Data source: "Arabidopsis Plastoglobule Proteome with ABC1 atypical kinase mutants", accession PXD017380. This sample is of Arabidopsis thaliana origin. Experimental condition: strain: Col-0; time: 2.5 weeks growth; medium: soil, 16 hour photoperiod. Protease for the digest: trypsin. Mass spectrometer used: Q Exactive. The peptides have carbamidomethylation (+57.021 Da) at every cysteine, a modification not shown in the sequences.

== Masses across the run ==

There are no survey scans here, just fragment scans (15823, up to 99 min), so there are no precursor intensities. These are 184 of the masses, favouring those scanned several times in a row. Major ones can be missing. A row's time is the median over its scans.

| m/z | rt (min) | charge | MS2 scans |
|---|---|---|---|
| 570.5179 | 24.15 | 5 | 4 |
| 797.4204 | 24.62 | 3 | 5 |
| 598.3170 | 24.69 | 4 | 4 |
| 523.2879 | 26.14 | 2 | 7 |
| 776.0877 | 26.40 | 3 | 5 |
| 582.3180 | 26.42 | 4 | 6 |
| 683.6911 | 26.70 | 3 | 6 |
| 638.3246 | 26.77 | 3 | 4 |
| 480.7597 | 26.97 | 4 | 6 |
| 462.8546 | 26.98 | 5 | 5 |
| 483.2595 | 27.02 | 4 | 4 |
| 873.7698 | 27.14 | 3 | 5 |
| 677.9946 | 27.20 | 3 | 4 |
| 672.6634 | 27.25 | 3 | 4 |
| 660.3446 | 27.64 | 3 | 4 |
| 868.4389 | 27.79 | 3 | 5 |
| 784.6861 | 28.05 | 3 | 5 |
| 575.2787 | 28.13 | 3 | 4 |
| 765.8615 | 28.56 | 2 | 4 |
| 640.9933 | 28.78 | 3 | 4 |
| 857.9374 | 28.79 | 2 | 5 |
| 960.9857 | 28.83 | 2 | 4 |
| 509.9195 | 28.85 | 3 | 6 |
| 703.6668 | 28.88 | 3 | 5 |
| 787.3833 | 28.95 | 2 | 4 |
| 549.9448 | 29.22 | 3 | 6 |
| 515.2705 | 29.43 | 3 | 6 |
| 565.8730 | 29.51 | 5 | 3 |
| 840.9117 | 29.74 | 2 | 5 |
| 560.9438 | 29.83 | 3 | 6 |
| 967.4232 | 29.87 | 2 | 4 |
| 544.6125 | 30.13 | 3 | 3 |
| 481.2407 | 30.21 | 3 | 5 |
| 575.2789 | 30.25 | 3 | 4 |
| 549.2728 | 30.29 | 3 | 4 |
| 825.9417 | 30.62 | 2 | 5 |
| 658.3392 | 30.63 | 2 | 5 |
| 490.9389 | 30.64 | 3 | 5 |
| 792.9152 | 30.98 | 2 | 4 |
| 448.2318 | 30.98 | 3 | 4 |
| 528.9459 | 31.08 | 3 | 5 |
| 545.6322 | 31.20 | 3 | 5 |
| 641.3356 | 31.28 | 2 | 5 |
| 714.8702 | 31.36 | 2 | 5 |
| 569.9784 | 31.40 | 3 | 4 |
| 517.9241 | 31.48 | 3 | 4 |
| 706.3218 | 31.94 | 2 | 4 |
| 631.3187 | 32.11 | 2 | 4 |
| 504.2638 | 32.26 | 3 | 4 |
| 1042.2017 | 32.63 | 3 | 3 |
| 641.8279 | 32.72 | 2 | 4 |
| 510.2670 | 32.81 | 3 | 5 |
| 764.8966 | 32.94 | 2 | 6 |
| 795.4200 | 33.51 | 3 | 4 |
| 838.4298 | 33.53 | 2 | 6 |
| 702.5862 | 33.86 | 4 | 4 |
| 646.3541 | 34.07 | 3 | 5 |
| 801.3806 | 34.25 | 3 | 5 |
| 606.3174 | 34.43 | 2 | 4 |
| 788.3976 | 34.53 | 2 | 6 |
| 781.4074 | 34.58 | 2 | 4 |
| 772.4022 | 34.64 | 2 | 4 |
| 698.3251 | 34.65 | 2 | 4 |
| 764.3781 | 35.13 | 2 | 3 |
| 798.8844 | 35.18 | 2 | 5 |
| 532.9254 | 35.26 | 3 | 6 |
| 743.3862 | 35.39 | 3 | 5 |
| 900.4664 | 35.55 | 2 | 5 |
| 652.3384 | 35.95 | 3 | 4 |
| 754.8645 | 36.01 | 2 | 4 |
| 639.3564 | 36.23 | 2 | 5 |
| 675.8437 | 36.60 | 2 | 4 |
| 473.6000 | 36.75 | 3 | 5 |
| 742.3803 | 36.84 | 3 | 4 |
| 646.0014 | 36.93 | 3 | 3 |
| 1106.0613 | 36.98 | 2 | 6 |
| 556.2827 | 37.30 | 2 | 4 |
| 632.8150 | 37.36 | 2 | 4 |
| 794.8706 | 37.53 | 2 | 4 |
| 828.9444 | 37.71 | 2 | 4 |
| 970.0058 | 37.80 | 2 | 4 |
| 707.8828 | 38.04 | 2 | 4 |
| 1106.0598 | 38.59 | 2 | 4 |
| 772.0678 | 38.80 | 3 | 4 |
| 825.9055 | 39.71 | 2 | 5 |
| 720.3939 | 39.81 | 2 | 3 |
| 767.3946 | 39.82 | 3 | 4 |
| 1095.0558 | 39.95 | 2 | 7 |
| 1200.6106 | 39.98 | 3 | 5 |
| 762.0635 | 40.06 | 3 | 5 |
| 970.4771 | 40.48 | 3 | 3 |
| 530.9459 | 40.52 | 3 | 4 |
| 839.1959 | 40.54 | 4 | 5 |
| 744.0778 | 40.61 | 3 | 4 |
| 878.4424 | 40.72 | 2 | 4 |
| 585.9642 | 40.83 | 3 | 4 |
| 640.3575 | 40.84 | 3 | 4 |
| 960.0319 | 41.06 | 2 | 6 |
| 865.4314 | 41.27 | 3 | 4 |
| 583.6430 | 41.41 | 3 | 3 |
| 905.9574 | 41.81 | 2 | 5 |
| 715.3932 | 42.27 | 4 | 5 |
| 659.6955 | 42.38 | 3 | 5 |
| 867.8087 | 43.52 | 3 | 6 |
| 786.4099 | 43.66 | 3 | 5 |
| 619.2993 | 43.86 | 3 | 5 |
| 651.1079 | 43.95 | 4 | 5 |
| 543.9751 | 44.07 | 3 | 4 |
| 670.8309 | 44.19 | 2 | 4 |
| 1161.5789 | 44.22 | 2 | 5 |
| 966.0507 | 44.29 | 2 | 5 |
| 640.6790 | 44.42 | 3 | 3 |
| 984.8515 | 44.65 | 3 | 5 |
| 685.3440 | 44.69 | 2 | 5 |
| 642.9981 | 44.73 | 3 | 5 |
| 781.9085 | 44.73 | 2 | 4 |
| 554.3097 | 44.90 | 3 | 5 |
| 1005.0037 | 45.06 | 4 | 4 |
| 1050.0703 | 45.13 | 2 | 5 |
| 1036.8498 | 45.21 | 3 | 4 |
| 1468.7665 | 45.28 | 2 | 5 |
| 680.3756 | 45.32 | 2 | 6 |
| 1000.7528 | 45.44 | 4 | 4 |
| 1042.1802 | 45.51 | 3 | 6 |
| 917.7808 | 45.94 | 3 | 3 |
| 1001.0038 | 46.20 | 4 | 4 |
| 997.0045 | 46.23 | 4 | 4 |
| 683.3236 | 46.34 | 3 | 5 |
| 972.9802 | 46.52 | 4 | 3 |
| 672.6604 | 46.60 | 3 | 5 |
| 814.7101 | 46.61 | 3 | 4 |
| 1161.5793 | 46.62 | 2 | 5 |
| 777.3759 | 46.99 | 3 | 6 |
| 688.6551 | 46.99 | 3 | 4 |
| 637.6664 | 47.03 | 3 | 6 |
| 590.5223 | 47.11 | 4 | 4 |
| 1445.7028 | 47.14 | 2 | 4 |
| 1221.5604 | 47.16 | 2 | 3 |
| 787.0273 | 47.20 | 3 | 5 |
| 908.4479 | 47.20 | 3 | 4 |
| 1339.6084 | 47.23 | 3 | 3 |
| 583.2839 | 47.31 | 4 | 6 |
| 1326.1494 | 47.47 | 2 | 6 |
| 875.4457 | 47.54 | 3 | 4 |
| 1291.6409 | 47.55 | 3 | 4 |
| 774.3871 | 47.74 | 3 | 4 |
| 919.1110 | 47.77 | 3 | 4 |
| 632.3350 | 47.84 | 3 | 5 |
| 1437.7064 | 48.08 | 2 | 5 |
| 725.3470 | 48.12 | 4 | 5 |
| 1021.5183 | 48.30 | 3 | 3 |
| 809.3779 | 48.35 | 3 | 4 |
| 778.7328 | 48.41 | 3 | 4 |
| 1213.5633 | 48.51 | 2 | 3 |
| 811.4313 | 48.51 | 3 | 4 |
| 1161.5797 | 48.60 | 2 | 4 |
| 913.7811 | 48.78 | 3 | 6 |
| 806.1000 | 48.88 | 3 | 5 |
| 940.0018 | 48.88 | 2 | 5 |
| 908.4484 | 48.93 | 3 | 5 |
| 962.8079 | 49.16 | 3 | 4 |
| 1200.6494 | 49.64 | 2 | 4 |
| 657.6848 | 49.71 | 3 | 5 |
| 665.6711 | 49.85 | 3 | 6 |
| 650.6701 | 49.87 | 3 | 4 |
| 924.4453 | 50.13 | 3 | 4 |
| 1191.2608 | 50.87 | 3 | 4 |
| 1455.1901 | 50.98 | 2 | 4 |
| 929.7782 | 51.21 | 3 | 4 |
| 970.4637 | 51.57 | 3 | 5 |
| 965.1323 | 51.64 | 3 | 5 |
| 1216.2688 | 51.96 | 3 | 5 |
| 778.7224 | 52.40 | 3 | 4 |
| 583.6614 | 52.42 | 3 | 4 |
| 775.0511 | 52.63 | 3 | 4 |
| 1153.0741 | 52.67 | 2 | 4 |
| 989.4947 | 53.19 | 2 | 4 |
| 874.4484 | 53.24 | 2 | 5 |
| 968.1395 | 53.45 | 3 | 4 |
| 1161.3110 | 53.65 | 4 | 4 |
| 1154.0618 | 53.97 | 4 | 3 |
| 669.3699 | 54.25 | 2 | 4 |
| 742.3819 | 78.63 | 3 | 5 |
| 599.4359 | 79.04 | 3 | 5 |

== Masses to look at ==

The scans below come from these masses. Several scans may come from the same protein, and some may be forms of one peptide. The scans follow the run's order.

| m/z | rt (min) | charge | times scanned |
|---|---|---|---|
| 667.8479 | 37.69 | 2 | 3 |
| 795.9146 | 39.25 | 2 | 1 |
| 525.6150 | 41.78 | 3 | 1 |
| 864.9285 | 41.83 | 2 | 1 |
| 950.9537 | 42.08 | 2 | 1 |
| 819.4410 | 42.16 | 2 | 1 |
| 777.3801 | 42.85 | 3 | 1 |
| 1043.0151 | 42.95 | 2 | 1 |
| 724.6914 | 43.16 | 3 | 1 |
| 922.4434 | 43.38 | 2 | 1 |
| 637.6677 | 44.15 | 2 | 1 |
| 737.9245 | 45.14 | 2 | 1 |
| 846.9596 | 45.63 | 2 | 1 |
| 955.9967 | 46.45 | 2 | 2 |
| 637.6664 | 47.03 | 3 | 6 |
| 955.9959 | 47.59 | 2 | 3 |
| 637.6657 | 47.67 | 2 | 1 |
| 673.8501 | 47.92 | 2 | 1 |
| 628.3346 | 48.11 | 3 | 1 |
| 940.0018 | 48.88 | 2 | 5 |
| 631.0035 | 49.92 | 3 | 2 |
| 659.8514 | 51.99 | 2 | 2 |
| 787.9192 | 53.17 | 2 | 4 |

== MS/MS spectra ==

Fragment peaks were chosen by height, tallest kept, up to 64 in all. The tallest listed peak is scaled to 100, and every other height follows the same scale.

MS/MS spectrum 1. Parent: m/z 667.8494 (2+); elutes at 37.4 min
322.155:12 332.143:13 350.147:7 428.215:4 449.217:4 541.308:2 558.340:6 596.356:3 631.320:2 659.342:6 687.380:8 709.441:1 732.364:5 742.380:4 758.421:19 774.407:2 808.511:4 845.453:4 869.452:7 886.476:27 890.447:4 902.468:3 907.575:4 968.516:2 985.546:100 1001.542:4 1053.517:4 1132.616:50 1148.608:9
What each peak is:
* 558.340 = y5
* 687.380 = y6
* 758.421 = y7
* 886.476 = y8
* 985.546 = y9
* 1132.616 = y10
* 350.147 = b2
* 449.217 = b3
* 890.447 = b7
* 541.308 = y5-NH3
* 869.452 = y8-NH3
* 968.516 = y9-NH3
* 332.143 = b2-H2O
* 322.155 = a2
* 659.342 = p-NH3^2
* 428.215 = internal-VQAE
Best candidate: W[Oxidation]FVQAELVNGR
Reliability: likely

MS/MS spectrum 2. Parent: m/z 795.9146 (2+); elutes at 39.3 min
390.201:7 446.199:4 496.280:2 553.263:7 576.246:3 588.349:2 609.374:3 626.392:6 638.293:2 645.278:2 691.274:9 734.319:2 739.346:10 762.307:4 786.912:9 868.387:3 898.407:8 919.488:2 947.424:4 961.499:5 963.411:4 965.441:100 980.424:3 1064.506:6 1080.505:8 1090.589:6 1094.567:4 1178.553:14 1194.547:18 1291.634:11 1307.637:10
What each peak is: no assignments
Best candidate: unidentified

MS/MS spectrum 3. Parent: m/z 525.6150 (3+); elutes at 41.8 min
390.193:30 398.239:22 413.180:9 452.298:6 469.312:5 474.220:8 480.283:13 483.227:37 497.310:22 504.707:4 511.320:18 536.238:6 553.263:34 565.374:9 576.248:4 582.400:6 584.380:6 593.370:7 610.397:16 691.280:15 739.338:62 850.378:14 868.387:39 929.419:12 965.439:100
What each peak is:
* 390.193 = y4
* 553.263 = y5
* 739.338 = y6
* 868.387 = y7
* 965.439 = y8
* 483.227 = y8^2
* 511.320 = b5
* 610.397 = b6
* 536.238 = y5-NH3
* 850.378 = y7-H2O
* 474.220 = y8-H2O^2
* 593.370 = b6-NH3
* 582.400 = a6
* 398.239 = internal-GIIN
* 413.180 = internal-PEW
* 576.248 = internal-PEWY
Best candidate: IGIINVPEWYDAGK
Reliability: probable

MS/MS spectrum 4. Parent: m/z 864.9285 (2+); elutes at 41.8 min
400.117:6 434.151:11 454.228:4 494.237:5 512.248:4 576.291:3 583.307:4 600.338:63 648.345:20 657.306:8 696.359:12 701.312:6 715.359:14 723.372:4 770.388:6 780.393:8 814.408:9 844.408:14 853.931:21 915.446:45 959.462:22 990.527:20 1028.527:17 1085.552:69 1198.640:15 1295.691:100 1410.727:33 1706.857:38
What each peak is:
* 600.338 = y5
* 715.359 = y6
* 844.408 = y7
* 915.446 = y8
* 1028.527 = y9
* 1085.552 = y10
* 1198.640 = y11
* 1295.691 = y12
* 648.345 = y12^2
* 1410.727 = y13
* 814.408 = b8
* 583.307 = y5-NH3
* 770.388 = y14-H2O^2
* 454.228 = internal-PENL
Best candidate: NGFDPLGLAEDPENLK
Reliability: confident

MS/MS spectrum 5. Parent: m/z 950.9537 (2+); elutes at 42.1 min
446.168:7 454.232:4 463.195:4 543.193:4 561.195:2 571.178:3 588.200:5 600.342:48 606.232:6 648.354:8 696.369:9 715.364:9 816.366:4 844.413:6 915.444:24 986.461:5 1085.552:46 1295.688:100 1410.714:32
Compared with scan 4, the neutral mass is about 172.05 Da heavier. Recurring here: that scan's y5, y6, y7, y8, y10, y12, y12^2 and y13. Moved by the same mass: scan 4's b8 to 986.461 (b10 here).
What each peak is:
* 600.342 = y5
* 715.364 = y6
* 844.413 = y7
* 915.444 = y8
* 1085.552 = y10
* 1295.688 = y12
* 648.354 = y12^2
* 1410.714 = y13
* 986.461 = b10
* 454.232 = internal-PENL
Best candidate: GDNGFDPLGLAEDPENLK
Reliability: probable

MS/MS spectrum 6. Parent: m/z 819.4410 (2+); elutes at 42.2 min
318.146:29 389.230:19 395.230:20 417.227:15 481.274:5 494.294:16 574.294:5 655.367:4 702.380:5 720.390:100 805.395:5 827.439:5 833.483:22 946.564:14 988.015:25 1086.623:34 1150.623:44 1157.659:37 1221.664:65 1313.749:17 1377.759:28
What each peak is:
* 395.230 = y3
* 494.294 = y4
* 720.390 = y6
* 833.483 = y7
* 946.564 = y8
* 1150.623 = y10
* 1221.664 = y11
* 1377.759 = y13
* 318.146 = b3
* 805.395 = b8
* 702.380 = y6-H2O
* 1086.623 = y10-CH4SO
* 1157.659 = y11-CH4SO
* 1313.749 = y13-CH4SO
Best candidate: M[Oxidation]LGVAGM[Oxidation]LLPEVFTK
Reliability: confident

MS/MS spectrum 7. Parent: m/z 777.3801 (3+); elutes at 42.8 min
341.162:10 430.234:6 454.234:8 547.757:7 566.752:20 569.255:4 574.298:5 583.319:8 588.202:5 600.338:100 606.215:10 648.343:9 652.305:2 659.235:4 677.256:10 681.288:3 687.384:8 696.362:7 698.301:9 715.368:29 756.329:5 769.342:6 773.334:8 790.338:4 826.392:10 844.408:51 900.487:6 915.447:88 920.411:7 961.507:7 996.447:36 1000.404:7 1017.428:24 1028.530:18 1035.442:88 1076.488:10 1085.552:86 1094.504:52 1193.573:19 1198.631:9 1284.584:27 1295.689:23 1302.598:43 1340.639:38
Relative to scan 5, the neutral mass is about 429.23 Da heavier. The peaks in common include that scan's y5, y6, y7, y8, y10, y12 and y12^2.
What each peak is:
* 600.338 = y5
* 715.368 = y6
* 844.408 = y7
* 915.447 = y8
* 1028.530 = y9
* 1085.552 = y10
* 1198.631 = y11
* 1295.689 = y12
* 648.343 = y12^2
* 430.234 = b5
* 773.334 = b9
* 920.411 = b10
* 1035.442 = b11
* 1302.598 = b14
* 583.319 = y5-NH3
* 826.392 = y7-H2O
* 756.329 = b9-NH3
* 1017.428 = b11-H2O
* 1284.584 = b14-H2O
* 454.234 = internal-PENL
Best candidate: TGSLAGDNGFDPLGLAEDPENLK
Reliability: confident

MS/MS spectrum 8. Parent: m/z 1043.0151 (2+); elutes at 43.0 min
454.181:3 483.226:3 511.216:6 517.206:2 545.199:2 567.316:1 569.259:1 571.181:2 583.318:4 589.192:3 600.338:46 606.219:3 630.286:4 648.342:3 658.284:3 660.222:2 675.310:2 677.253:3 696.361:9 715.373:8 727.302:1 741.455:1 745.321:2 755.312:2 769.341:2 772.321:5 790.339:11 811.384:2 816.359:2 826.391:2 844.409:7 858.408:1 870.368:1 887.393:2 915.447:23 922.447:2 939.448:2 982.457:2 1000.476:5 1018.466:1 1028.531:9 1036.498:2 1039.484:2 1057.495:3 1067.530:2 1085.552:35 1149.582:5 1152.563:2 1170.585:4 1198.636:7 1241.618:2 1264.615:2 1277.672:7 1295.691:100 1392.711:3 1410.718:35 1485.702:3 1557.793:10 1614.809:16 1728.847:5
Relative to scan 5, the neutral mass is about 184.12 Da heavier. Shared peaks include scan 5's y5, y6, y7, y8, y10, y12, y12^2 and y13. Moved by the same mass: that scan's b10 to 1170.585 (b12 here).
What each peak is:
* 600.338 = y5
* 715.373 = y6
* 844.409 = y7
* 915.447 = y8
* 1028.531 = y9
* 1085.552 = y10
* 1198.636 = y11
* 1295.691 = y12
* 648.342 = y12^2
* 1410.718 = y13
* 1557.793 = y14
* 1614.809 = y15
* 1728.847 = y16
* 922.447 = y17^2
* 675.310 = b7
* 790.339 = b8
* 887.393 = b9
* 1000.476 = b10
* 1057.495 = b11
* 1170.585 = b12
* 1241.618 = b13
* 1485.702 = b15
* 826.391 = y7-H2O
* 1277.672 = y12-H2O
* 1392.711 = y13-H2O
* 511.216 = b6-NH3
* 658.284 = b7-NH3
* 870.368 = b9-NH3
* 1039.484 = b11-H2O
* 1152.563 = b12-H2O
Best candidate: LAGDNGFDPLGLAEDPENLK
Reliability: confident

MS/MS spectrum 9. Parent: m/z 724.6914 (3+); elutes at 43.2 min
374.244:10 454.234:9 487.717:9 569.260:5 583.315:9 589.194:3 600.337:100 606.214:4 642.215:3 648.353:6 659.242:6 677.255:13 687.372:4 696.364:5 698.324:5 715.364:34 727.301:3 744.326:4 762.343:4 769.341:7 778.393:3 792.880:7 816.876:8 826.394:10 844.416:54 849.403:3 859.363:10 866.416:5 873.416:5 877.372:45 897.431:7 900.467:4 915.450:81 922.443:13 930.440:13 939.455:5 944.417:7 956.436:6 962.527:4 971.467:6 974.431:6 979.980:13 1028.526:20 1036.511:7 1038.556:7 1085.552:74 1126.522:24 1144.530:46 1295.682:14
Against scan 8, the neutral mass is about 87.04 Da heavier. The peaks in common include that scan's y6, y7, y8, y9, y10, y12, y12^2 and y17^2. Moved by the same mass: scan 8's b7 to 762.343 (b8 here), b8 to 877.372 (b9 here), b9 to 974.431 (b10 here), b11 to 1144.530 (b12 here).
What each peak is:
* 374.244 = y3
* 600.337 = y5
* 715.364 = y6
* 844.416 = y7
* 915.450 = y8
* 1028.526 = y9
* 1085.552 = y10
* 1295.682 = y12
* 648.353 = y12^2
* 922.443 = y17^2
* 762.343 = b8
* 877.372 = b9
* 974.431 = b10
* 1144.530 = b12
* 583.315 = y5-NH3
* 826.394 = y7-H2O
* 897.431 = y8-H2O
* 744.326 = b8-H2O
* 859.363 = b9-H2O
* 1126.522 = b12-H2O
* 454.234 = internal-PENL
Best candidate: SLAGDNGFDPLGLAEDPENLK
Reliability: confident

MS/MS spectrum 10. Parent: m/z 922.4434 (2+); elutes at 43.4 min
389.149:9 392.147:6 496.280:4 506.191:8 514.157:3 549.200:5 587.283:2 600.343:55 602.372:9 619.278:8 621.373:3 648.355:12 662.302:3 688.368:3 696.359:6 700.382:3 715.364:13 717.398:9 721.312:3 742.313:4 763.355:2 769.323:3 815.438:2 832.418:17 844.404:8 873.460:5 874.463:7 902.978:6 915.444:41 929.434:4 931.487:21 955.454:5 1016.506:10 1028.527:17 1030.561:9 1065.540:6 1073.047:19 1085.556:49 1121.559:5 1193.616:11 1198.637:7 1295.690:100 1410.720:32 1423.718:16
Relative to scan 5, this peptide measures about 57.02 Da lighter. The peaks in common include that scan's y5, y6, y7, y8, y10, y12, y12^2 and y13. Shifted by that mass: that scan's b10 to 929.434 (b9 here).
What each peak is:
* 600.343 = y5
* 715.364 = y6
* 844.404 = y7
* 915.444 = y8
* 1028.527 = y9
* 1085.556 = y10
* 1198.637 = y11
* 1295.690 = y12
* 648.355 = y12^2
* 1410.720 = y13
* 549.200 = b5
* 929.434 = b9
* 742.313 = b7-NH3
Best candidate: DNGFDPLGLAEDPENLK
Reliability: confident

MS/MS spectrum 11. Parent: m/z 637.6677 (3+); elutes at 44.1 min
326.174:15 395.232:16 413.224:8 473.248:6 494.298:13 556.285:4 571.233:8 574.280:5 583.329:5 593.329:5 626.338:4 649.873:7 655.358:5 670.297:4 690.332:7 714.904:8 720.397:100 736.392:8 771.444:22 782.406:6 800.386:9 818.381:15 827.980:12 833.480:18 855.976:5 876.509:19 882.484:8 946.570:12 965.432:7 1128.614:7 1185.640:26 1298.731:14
What each peak is:
* 395.232 = y3
* 494.298 = y4
* 720.397 = y6
* 833.480 = y7
* 946.570 = y8
* 690.332 = b6
* 818.381 = b8
* 965.432 = b9
* 800.386 = b8-H2O
* 326.174 = internal-PEV
Best candidate: W[Dioxidation]AMLGVAGM[Oxidation]LLPEVFTK
Reliability: unlikely
Runners-up: WAM[Dioxidation]LGVAGM[Oxidation]LLPEVFTK (unlikely)
Positional isomers that this scan does not fully resolve.

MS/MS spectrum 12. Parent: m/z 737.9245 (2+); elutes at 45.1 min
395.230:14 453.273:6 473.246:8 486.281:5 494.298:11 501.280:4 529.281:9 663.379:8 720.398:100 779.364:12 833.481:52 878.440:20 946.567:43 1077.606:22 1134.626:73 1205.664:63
Against scan 6, this peptide measures about 163.03 Da lighter. Shared peaks include that scan's y3, y4, y6, y7 and y8.
What each peak is:
* 395.230 = y3
* 494.298 = y4
* 720.398 = y6
* 833.481 = y7
* 946.567 = y8
* 1077.606 = y9
* 1134.626 = y10
* 1205.664 = y11
* 529.281 = b6
* 453.273 = internal-LLPE
Best candidate: LGVAGMLLPEVFTK
Reliability: confident

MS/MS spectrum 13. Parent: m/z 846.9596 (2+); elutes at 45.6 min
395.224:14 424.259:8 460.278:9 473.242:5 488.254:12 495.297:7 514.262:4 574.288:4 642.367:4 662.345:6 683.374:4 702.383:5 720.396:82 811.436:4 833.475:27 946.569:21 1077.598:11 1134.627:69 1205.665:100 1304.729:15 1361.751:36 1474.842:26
Relative to scan 6, this peptide measures about 55.04 Da heavier. Recurring here: that scan's y3, y6, y7 and y8. Moved by the same mass: that scan's y10 to 1205.665 (y11 here).
What each peak is:
* 395.224 = y3
* 720.396 = y6
* 833.475 = y7
* 946.569 = y8
* 1077.598 = y9
* 1134.627 = y10
* 1205.665 = y11
* 1304.729 = y12
* 1361.751 = y13
* 1474.842 = y14
* 811.436 = y15^2
* 488.254 = b5
* 702.383 = y6-H2O
* 424.259 = b5-CH4SO
* 473.242 = internal-PEVF
* 574.288 = internal-PEVFT
Best candidate: AM[Oxidation]LGVAGMLLPEVFTK
Reliability: confident

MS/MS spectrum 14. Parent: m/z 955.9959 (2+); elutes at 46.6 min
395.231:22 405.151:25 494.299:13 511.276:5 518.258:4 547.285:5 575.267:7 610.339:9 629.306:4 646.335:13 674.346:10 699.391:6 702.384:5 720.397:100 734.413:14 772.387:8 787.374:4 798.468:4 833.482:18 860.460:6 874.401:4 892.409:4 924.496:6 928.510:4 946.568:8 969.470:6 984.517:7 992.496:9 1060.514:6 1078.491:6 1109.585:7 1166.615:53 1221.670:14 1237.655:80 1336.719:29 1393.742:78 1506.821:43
Relative to scan 13, this peptide measures about 218.07 Da heavier. The peaks in common include that scan's y3, y6, y7 and y8.
What each peak is:
* 395.231 = y3
* 494.299 = y4
* 720.397 = y6
* 833.482 = y7
* 946.568 = y8
* 1109.585 = y9
* 1166.615 = y10
* 1237.655 = y11
* 1336.719 = y12
* 1393.742 = y13
* 1506.821 = y14
* 575.267 = b5
* 674.346 = b6
* 702.384 = y6-H2O
* 610.339 = b6-CH4SO
* 1060.514 = b10-H2O
Best candidate: WAM[Oxidation]LGVAGM[Dioxidation]LLPEVFTK
Reliability: possible
Runners-up: W[Oxidation]AMLGVAGM[Dioxidation]LLPEVFTK (unlikely)
Positional isomers that this scan does not fully resolve.

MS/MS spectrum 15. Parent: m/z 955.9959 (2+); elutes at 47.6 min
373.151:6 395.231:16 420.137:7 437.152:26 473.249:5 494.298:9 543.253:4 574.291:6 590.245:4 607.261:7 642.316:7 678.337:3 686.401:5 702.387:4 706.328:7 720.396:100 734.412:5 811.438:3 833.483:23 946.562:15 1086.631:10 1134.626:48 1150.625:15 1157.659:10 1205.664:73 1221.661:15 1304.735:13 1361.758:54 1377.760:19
Against scan 13, the neutral mass is about 218.07 Da heavier. Shared peaks include that scan's y6, y7, y8, y10, y11, y12, y13 and y15^2. Moved by the same mass: that scan's b5 to 706.328 (b6 here).
What each peak is:
* 395.231 = y3
* 494.298 = y4
* 720.396 = y6
* 833.483 = y7
* 946.562 = y8
* 1134.626 = y10
* 1205.664 = y11
* 1304.735 = y12
* 1361.758 = y13
* 811.438 = y15^2
* 437.152 = b3
* 607.261 = b5
* 706.328 = b6
* 702.387 = y6-H2O
* 373.151 = b3-CH4SO
* 574.291 = internal-PEVFT
Best candidate: W[Dioxidation]AM[Oxidation]LGVAGMLLPEVFTK
Reliability: probable

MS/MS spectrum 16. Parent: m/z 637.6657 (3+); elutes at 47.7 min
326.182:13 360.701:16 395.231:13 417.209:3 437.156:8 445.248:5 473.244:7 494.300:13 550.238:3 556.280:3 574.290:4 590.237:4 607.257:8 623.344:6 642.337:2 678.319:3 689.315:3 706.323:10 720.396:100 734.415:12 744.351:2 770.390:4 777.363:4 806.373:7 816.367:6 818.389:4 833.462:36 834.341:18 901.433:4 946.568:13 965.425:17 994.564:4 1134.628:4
Same neutral mass as scan 15, in a different charge state and at about the same time. The peaks in common include scan 15's b3, b5, b6, y3, y4, y6, y8 and y10.
What each peak is:
* 395.231 = y3
* 494.300 = y4
* 623.344 = y5
* 720.396 = y6
* 360.701 = y6^2
* 946.568 = y8
* 1134.628 = y10
* 437.156 = b3
* 550.238 = b4
* 607.257 = b5
* 706.323 = b6
* 777.363 = b7
* 965.425 = b9
* 770.390 = b8-CH4SO
* 816.367 = b8-H2O
* 901.433 = b9-CH4SO
* 473.244 = internal-PEVF
* 574.290 = internal-PEVFT
Best candidate: W[Dioxidation]AM[Oxidation]LGVAGMLLPEVFTK
Reliability: probable

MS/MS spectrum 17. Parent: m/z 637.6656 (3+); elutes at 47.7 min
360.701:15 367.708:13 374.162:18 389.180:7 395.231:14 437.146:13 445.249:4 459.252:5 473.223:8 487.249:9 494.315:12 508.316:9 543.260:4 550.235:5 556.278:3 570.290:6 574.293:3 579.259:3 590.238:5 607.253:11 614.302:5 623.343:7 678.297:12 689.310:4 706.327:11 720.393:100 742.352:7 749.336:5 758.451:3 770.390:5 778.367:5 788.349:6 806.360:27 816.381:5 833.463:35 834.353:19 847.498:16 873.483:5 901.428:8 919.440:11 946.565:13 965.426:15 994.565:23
The same precursor as scan 16 and at about the same time. Shared peaks include scan 16's b5, b6, b9, y3, y5, y6, y6^2 and y8.
What each peak is:
* 395.231 = y3
* 623.343 = y5
* 720.393 = y6
* 360.701 = y6^2
* 946.565 = y8
* 437.146 = b3
* 550.235 = b4
* 607.253 = b5
* 706.327 = b6
* 965.426 = b9
* 543.260 = b5-CH4SO
* 770.390 = b8-CH4SO
* 816.381 = b8-H2O
* 901.428 = b9-CH4SO
* 579.259 = a5
* 574.293 = internal-PEVFT
Best candidate: W[Dioxidation]AM[Oxidation]LGVAGMLLPEVFTK
Reliability: probable

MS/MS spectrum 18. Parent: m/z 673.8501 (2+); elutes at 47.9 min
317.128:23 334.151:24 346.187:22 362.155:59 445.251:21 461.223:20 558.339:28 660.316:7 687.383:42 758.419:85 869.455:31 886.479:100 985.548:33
What each peak is:
* 346.187 = y3
* 445.251 = y4
* 558.339 = y5
* 687.383 = y6
* 758.419 = y7
* 886.479 = y8
* 985.548 = y9
* 362.155 = b2
* 461.223 = b3
* 660.316 = b5
* 869.455 = y8-NH3
Best candidate: [Formyl]-WFVQAELVNGR
Reliability: probable

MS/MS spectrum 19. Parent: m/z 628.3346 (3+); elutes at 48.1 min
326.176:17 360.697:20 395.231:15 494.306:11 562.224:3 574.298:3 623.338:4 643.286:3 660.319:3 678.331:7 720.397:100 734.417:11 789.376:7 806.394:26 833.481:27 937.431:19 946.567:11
Relative to scan 17, the neutral mass is about 27.99 Da lighter. Shared peaks include scan 17's y3, y5, y6 and y8. Shifted by that mass: that scan's b6 to 678.331, b9 to 937.431.
What each peak is:
* 395.231 = y3
* 494.306 = y4
* 623.338 = y5
* 720.397 = y6
* 833.481 = y7
* 946.567 = y8
* 678.331 = b6
* 806.394 = b8
* 937.431 = b9
* 660.319 = b6-H2O
Best candidate: W[Trp->Kynurenin]AM[Oxidation]LGVAGMLLPEVFTK
Reliability: likely

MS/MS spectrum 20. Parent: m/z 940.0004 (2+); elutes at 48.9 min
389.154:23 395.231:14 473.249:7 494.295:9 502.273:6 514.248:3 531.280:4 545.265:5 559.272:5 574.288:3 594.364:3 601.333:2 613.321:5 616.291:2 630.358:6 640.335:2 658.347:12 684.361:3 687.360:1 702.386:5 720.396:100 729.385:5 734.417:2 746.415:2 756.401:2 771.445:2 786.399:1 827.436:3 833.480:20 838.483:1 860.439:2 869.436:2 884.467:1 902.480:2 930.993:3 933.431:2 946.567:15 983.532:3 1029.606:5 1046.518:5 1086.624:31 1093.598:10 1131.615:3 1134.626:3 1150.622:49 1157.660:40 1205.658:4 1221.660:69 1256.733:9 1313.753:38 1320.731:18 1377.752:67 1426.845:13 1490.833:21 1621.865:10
Relative to scan 17, the neutral mass is about 31.99 Da lighter. Shared peaks include scan 17's y3, y6 and y8. Shifted by that mass: that scan's b9 to 933.431.
What each peak is:
* 395.231 = y3
* 494.295 = y4
* 720.396 = y6
* 833.480 = y7
* 946.567 = y8
* 1093.598 = y9
* 1150.622 = y10
* 1221.660 = y11
* 1320.731 = y12
* 1377.752 = y13
* 1490.833 = y14
* 1621.865 = y15
* 559.272 = b5
* 658.347 = b6
* 729.385 = b7
* 786.399 = b8
* 933.431 = b9
* 1046.518 = b10
* 702.386 = y6-H2O
* 1029.606 = y9-CH4SO
* 1086.624 = y10-CH4SO
* 1157.660 = y11-CH4SO
* 1256.733 = y12-CH4SO
* 1313.753 = y13-CH4SO
* 1426.845 = y14-CH4SO
* 640.335 = b6-H2O
* 869.436 = b9-CH4SO
* 531.280 = a5
* 930.993 = p-H2O^2
* 574.288 = internal-PEVFT
Best candidate: WAMLGVAGM[Oxidation]LLPEVFTK
Reliability: confident

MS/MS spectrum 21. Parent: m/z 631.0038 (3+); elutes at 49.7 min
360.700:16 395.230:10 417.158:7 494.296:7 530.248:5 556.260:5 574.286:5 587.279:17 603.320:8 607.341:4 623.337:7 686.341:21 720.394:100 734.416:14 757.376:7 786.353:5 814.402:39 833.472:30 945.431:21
Relative to scan 20, the neutral mass is about 12.00 Da heavier. Shared peaks include scan 20's y3, y4, y6 and y7. Shifted by that mass: that scan's b9 to 945.431.
What each peak is:
* 395.230 = y3
* 494.296 = y4
* 623.337 = y5
* 720.394 = y6
* 360.700 = y6^2
* 833.472 = y7
* 417.158 = b3
* 530.248 = b4
* 686.341 = b6
* 757.376 = b7
* 814.402 = b8
* 945.431 = b9
* 574.286 = internal-PEVFT
Best candidate: [Formyl]-WAMLGVAGMLLPEVFTK
Reliability: probable

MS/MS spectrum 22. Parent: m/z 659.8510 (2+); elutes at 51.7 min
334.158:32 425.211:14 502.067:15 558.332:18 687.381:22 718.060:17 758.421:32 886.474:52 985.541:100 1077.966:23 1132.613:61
Against scan 18, this peptide measures about 28.00 Da lighter. Shared peaks include that scan's y5, y6, y7, y8 and y9. Shifted by that mass: that scan's b2 to 334.158.
What each peak is:
* 558.332 = y5
* 687.381 = y6
* 758.421 = y7
* 886.474 = y8
* 985.541 = y9
* 1132.613 = y10
* 334.158 = b2
Best candidate: WFVQAELVNGR
Reliability: confident

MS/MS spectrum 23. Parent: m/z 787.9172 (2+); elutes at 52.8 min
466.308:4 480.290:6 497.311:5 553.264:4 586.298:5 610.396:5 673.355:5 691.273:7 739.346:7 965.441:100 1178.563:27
Same neutral mass as scan 3, at another charge, but 11 min later. Recurring here: that scan's b6, y5, y6 and y8.
What each peak is:
* 553.264 = y5
* 739.346 = y6
* 965.441 = y8
* 1178.563 = y10
* 610.396 = b6
* 691.273 = internal-PEWYD
Best candidate: IGIINVPEWYDAGK
Reliability: probable

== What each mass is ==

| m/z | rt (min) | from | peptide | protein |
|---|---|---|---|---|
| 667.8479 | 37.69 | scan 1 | W[Oxidation]FVQAELVNGR (uncertain) | LHCA4, if the peptide is right |
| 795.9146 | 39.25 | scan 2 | unknown | - |
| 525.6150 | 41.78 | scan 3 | IGIINVPEWYDAGK | LHCA4 |
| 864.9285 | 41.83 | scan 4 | NGFDPLGLAEDPENLK | LHCA4 |
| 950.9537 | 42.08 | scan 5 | GDNGFDPLGLAEDPENLK | LHCA4 |
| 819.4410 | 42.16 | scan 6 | M[Oxidation]LGVAGM[Oxidation]LLPEVFTK | LHCA4 |
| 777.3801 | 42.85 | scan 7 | TGSLAGDNGFDPLGLAEDPENLK | LHCA4 |
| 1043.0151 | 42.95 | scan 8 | LAGDNGFDPLGLAEDPENLK | LHCA4 |
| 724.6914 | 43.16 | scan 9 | SLAGDNGFDPLGLAEDPENLK | LHCA4 |
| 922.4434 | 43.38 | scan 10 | DNGFDPLGLAEDPENLK | LHCA4 |
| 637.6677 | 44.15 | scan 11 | W[Dioxidation]AMLGVAGM[Oxidation]LLPEVFTK (only a guess) | LHCA4, if the peptide is right |
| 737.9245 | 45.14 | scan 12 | LGVAGMLLPEVFTK | LHCA4 |
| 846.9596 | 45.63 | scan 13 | AM[Oxidation]LGVAGMLLPEVFTK | LHCA4 |
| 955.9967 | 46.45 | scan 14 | WAM[Oxidation]LGVAGM[Dioxidation]LLPEVFTK (site uncertain) | LHCA4 |
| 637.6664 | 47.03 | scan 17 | W[Dioxidation]AM[Oxidation]LGVAGMLLPEVFTK | LHCA4 |
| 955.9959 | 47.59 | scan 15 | W[Dioxidation]AM[Oxidation]LGVAGMLLPEVFTK | LHCA4 |
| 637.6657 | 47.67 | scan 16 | W[Dioxidation]AM[Oxidation]LGVAGMLLPEVFTK | LHCA4 |
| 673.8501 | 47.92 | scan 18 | [Formyl]-WFVQAELVNGR | LHCA4 |
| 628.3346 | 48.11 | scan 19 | W[Trp->Kynurenin]AM[Oxidation]LGVAGMLLPEVFTK (uncertain) | LHCA4, if the peptide is right |
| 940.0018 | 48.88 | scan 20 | WAMLGVAGM[Oxidation]LLPEVFTK | LHCA4 |
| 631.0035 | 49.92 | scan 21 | [Formyl]-WAMLGVAGMLLPEVFTK | LHCA4 |
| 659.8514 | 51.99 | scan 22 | WFVQAELVNGR | LHCA4 |
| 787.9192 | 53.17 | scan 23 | IGIINVPEWYDAGK | LHCA4 |

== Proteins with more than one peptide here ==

- Scans 3, 4, 5, 6, 7, 8, 9, 10, 12, 13, 14, 15, 16, 17, 18, 20, 21, 22 and 23: 12 peptides of Chlorophyll a-b binding protein 4, chloroplastic (LHCA4, P27521). These scans cover residues 68-132 of its 251 residues. Scans 1, 11 and 19 may belong here too.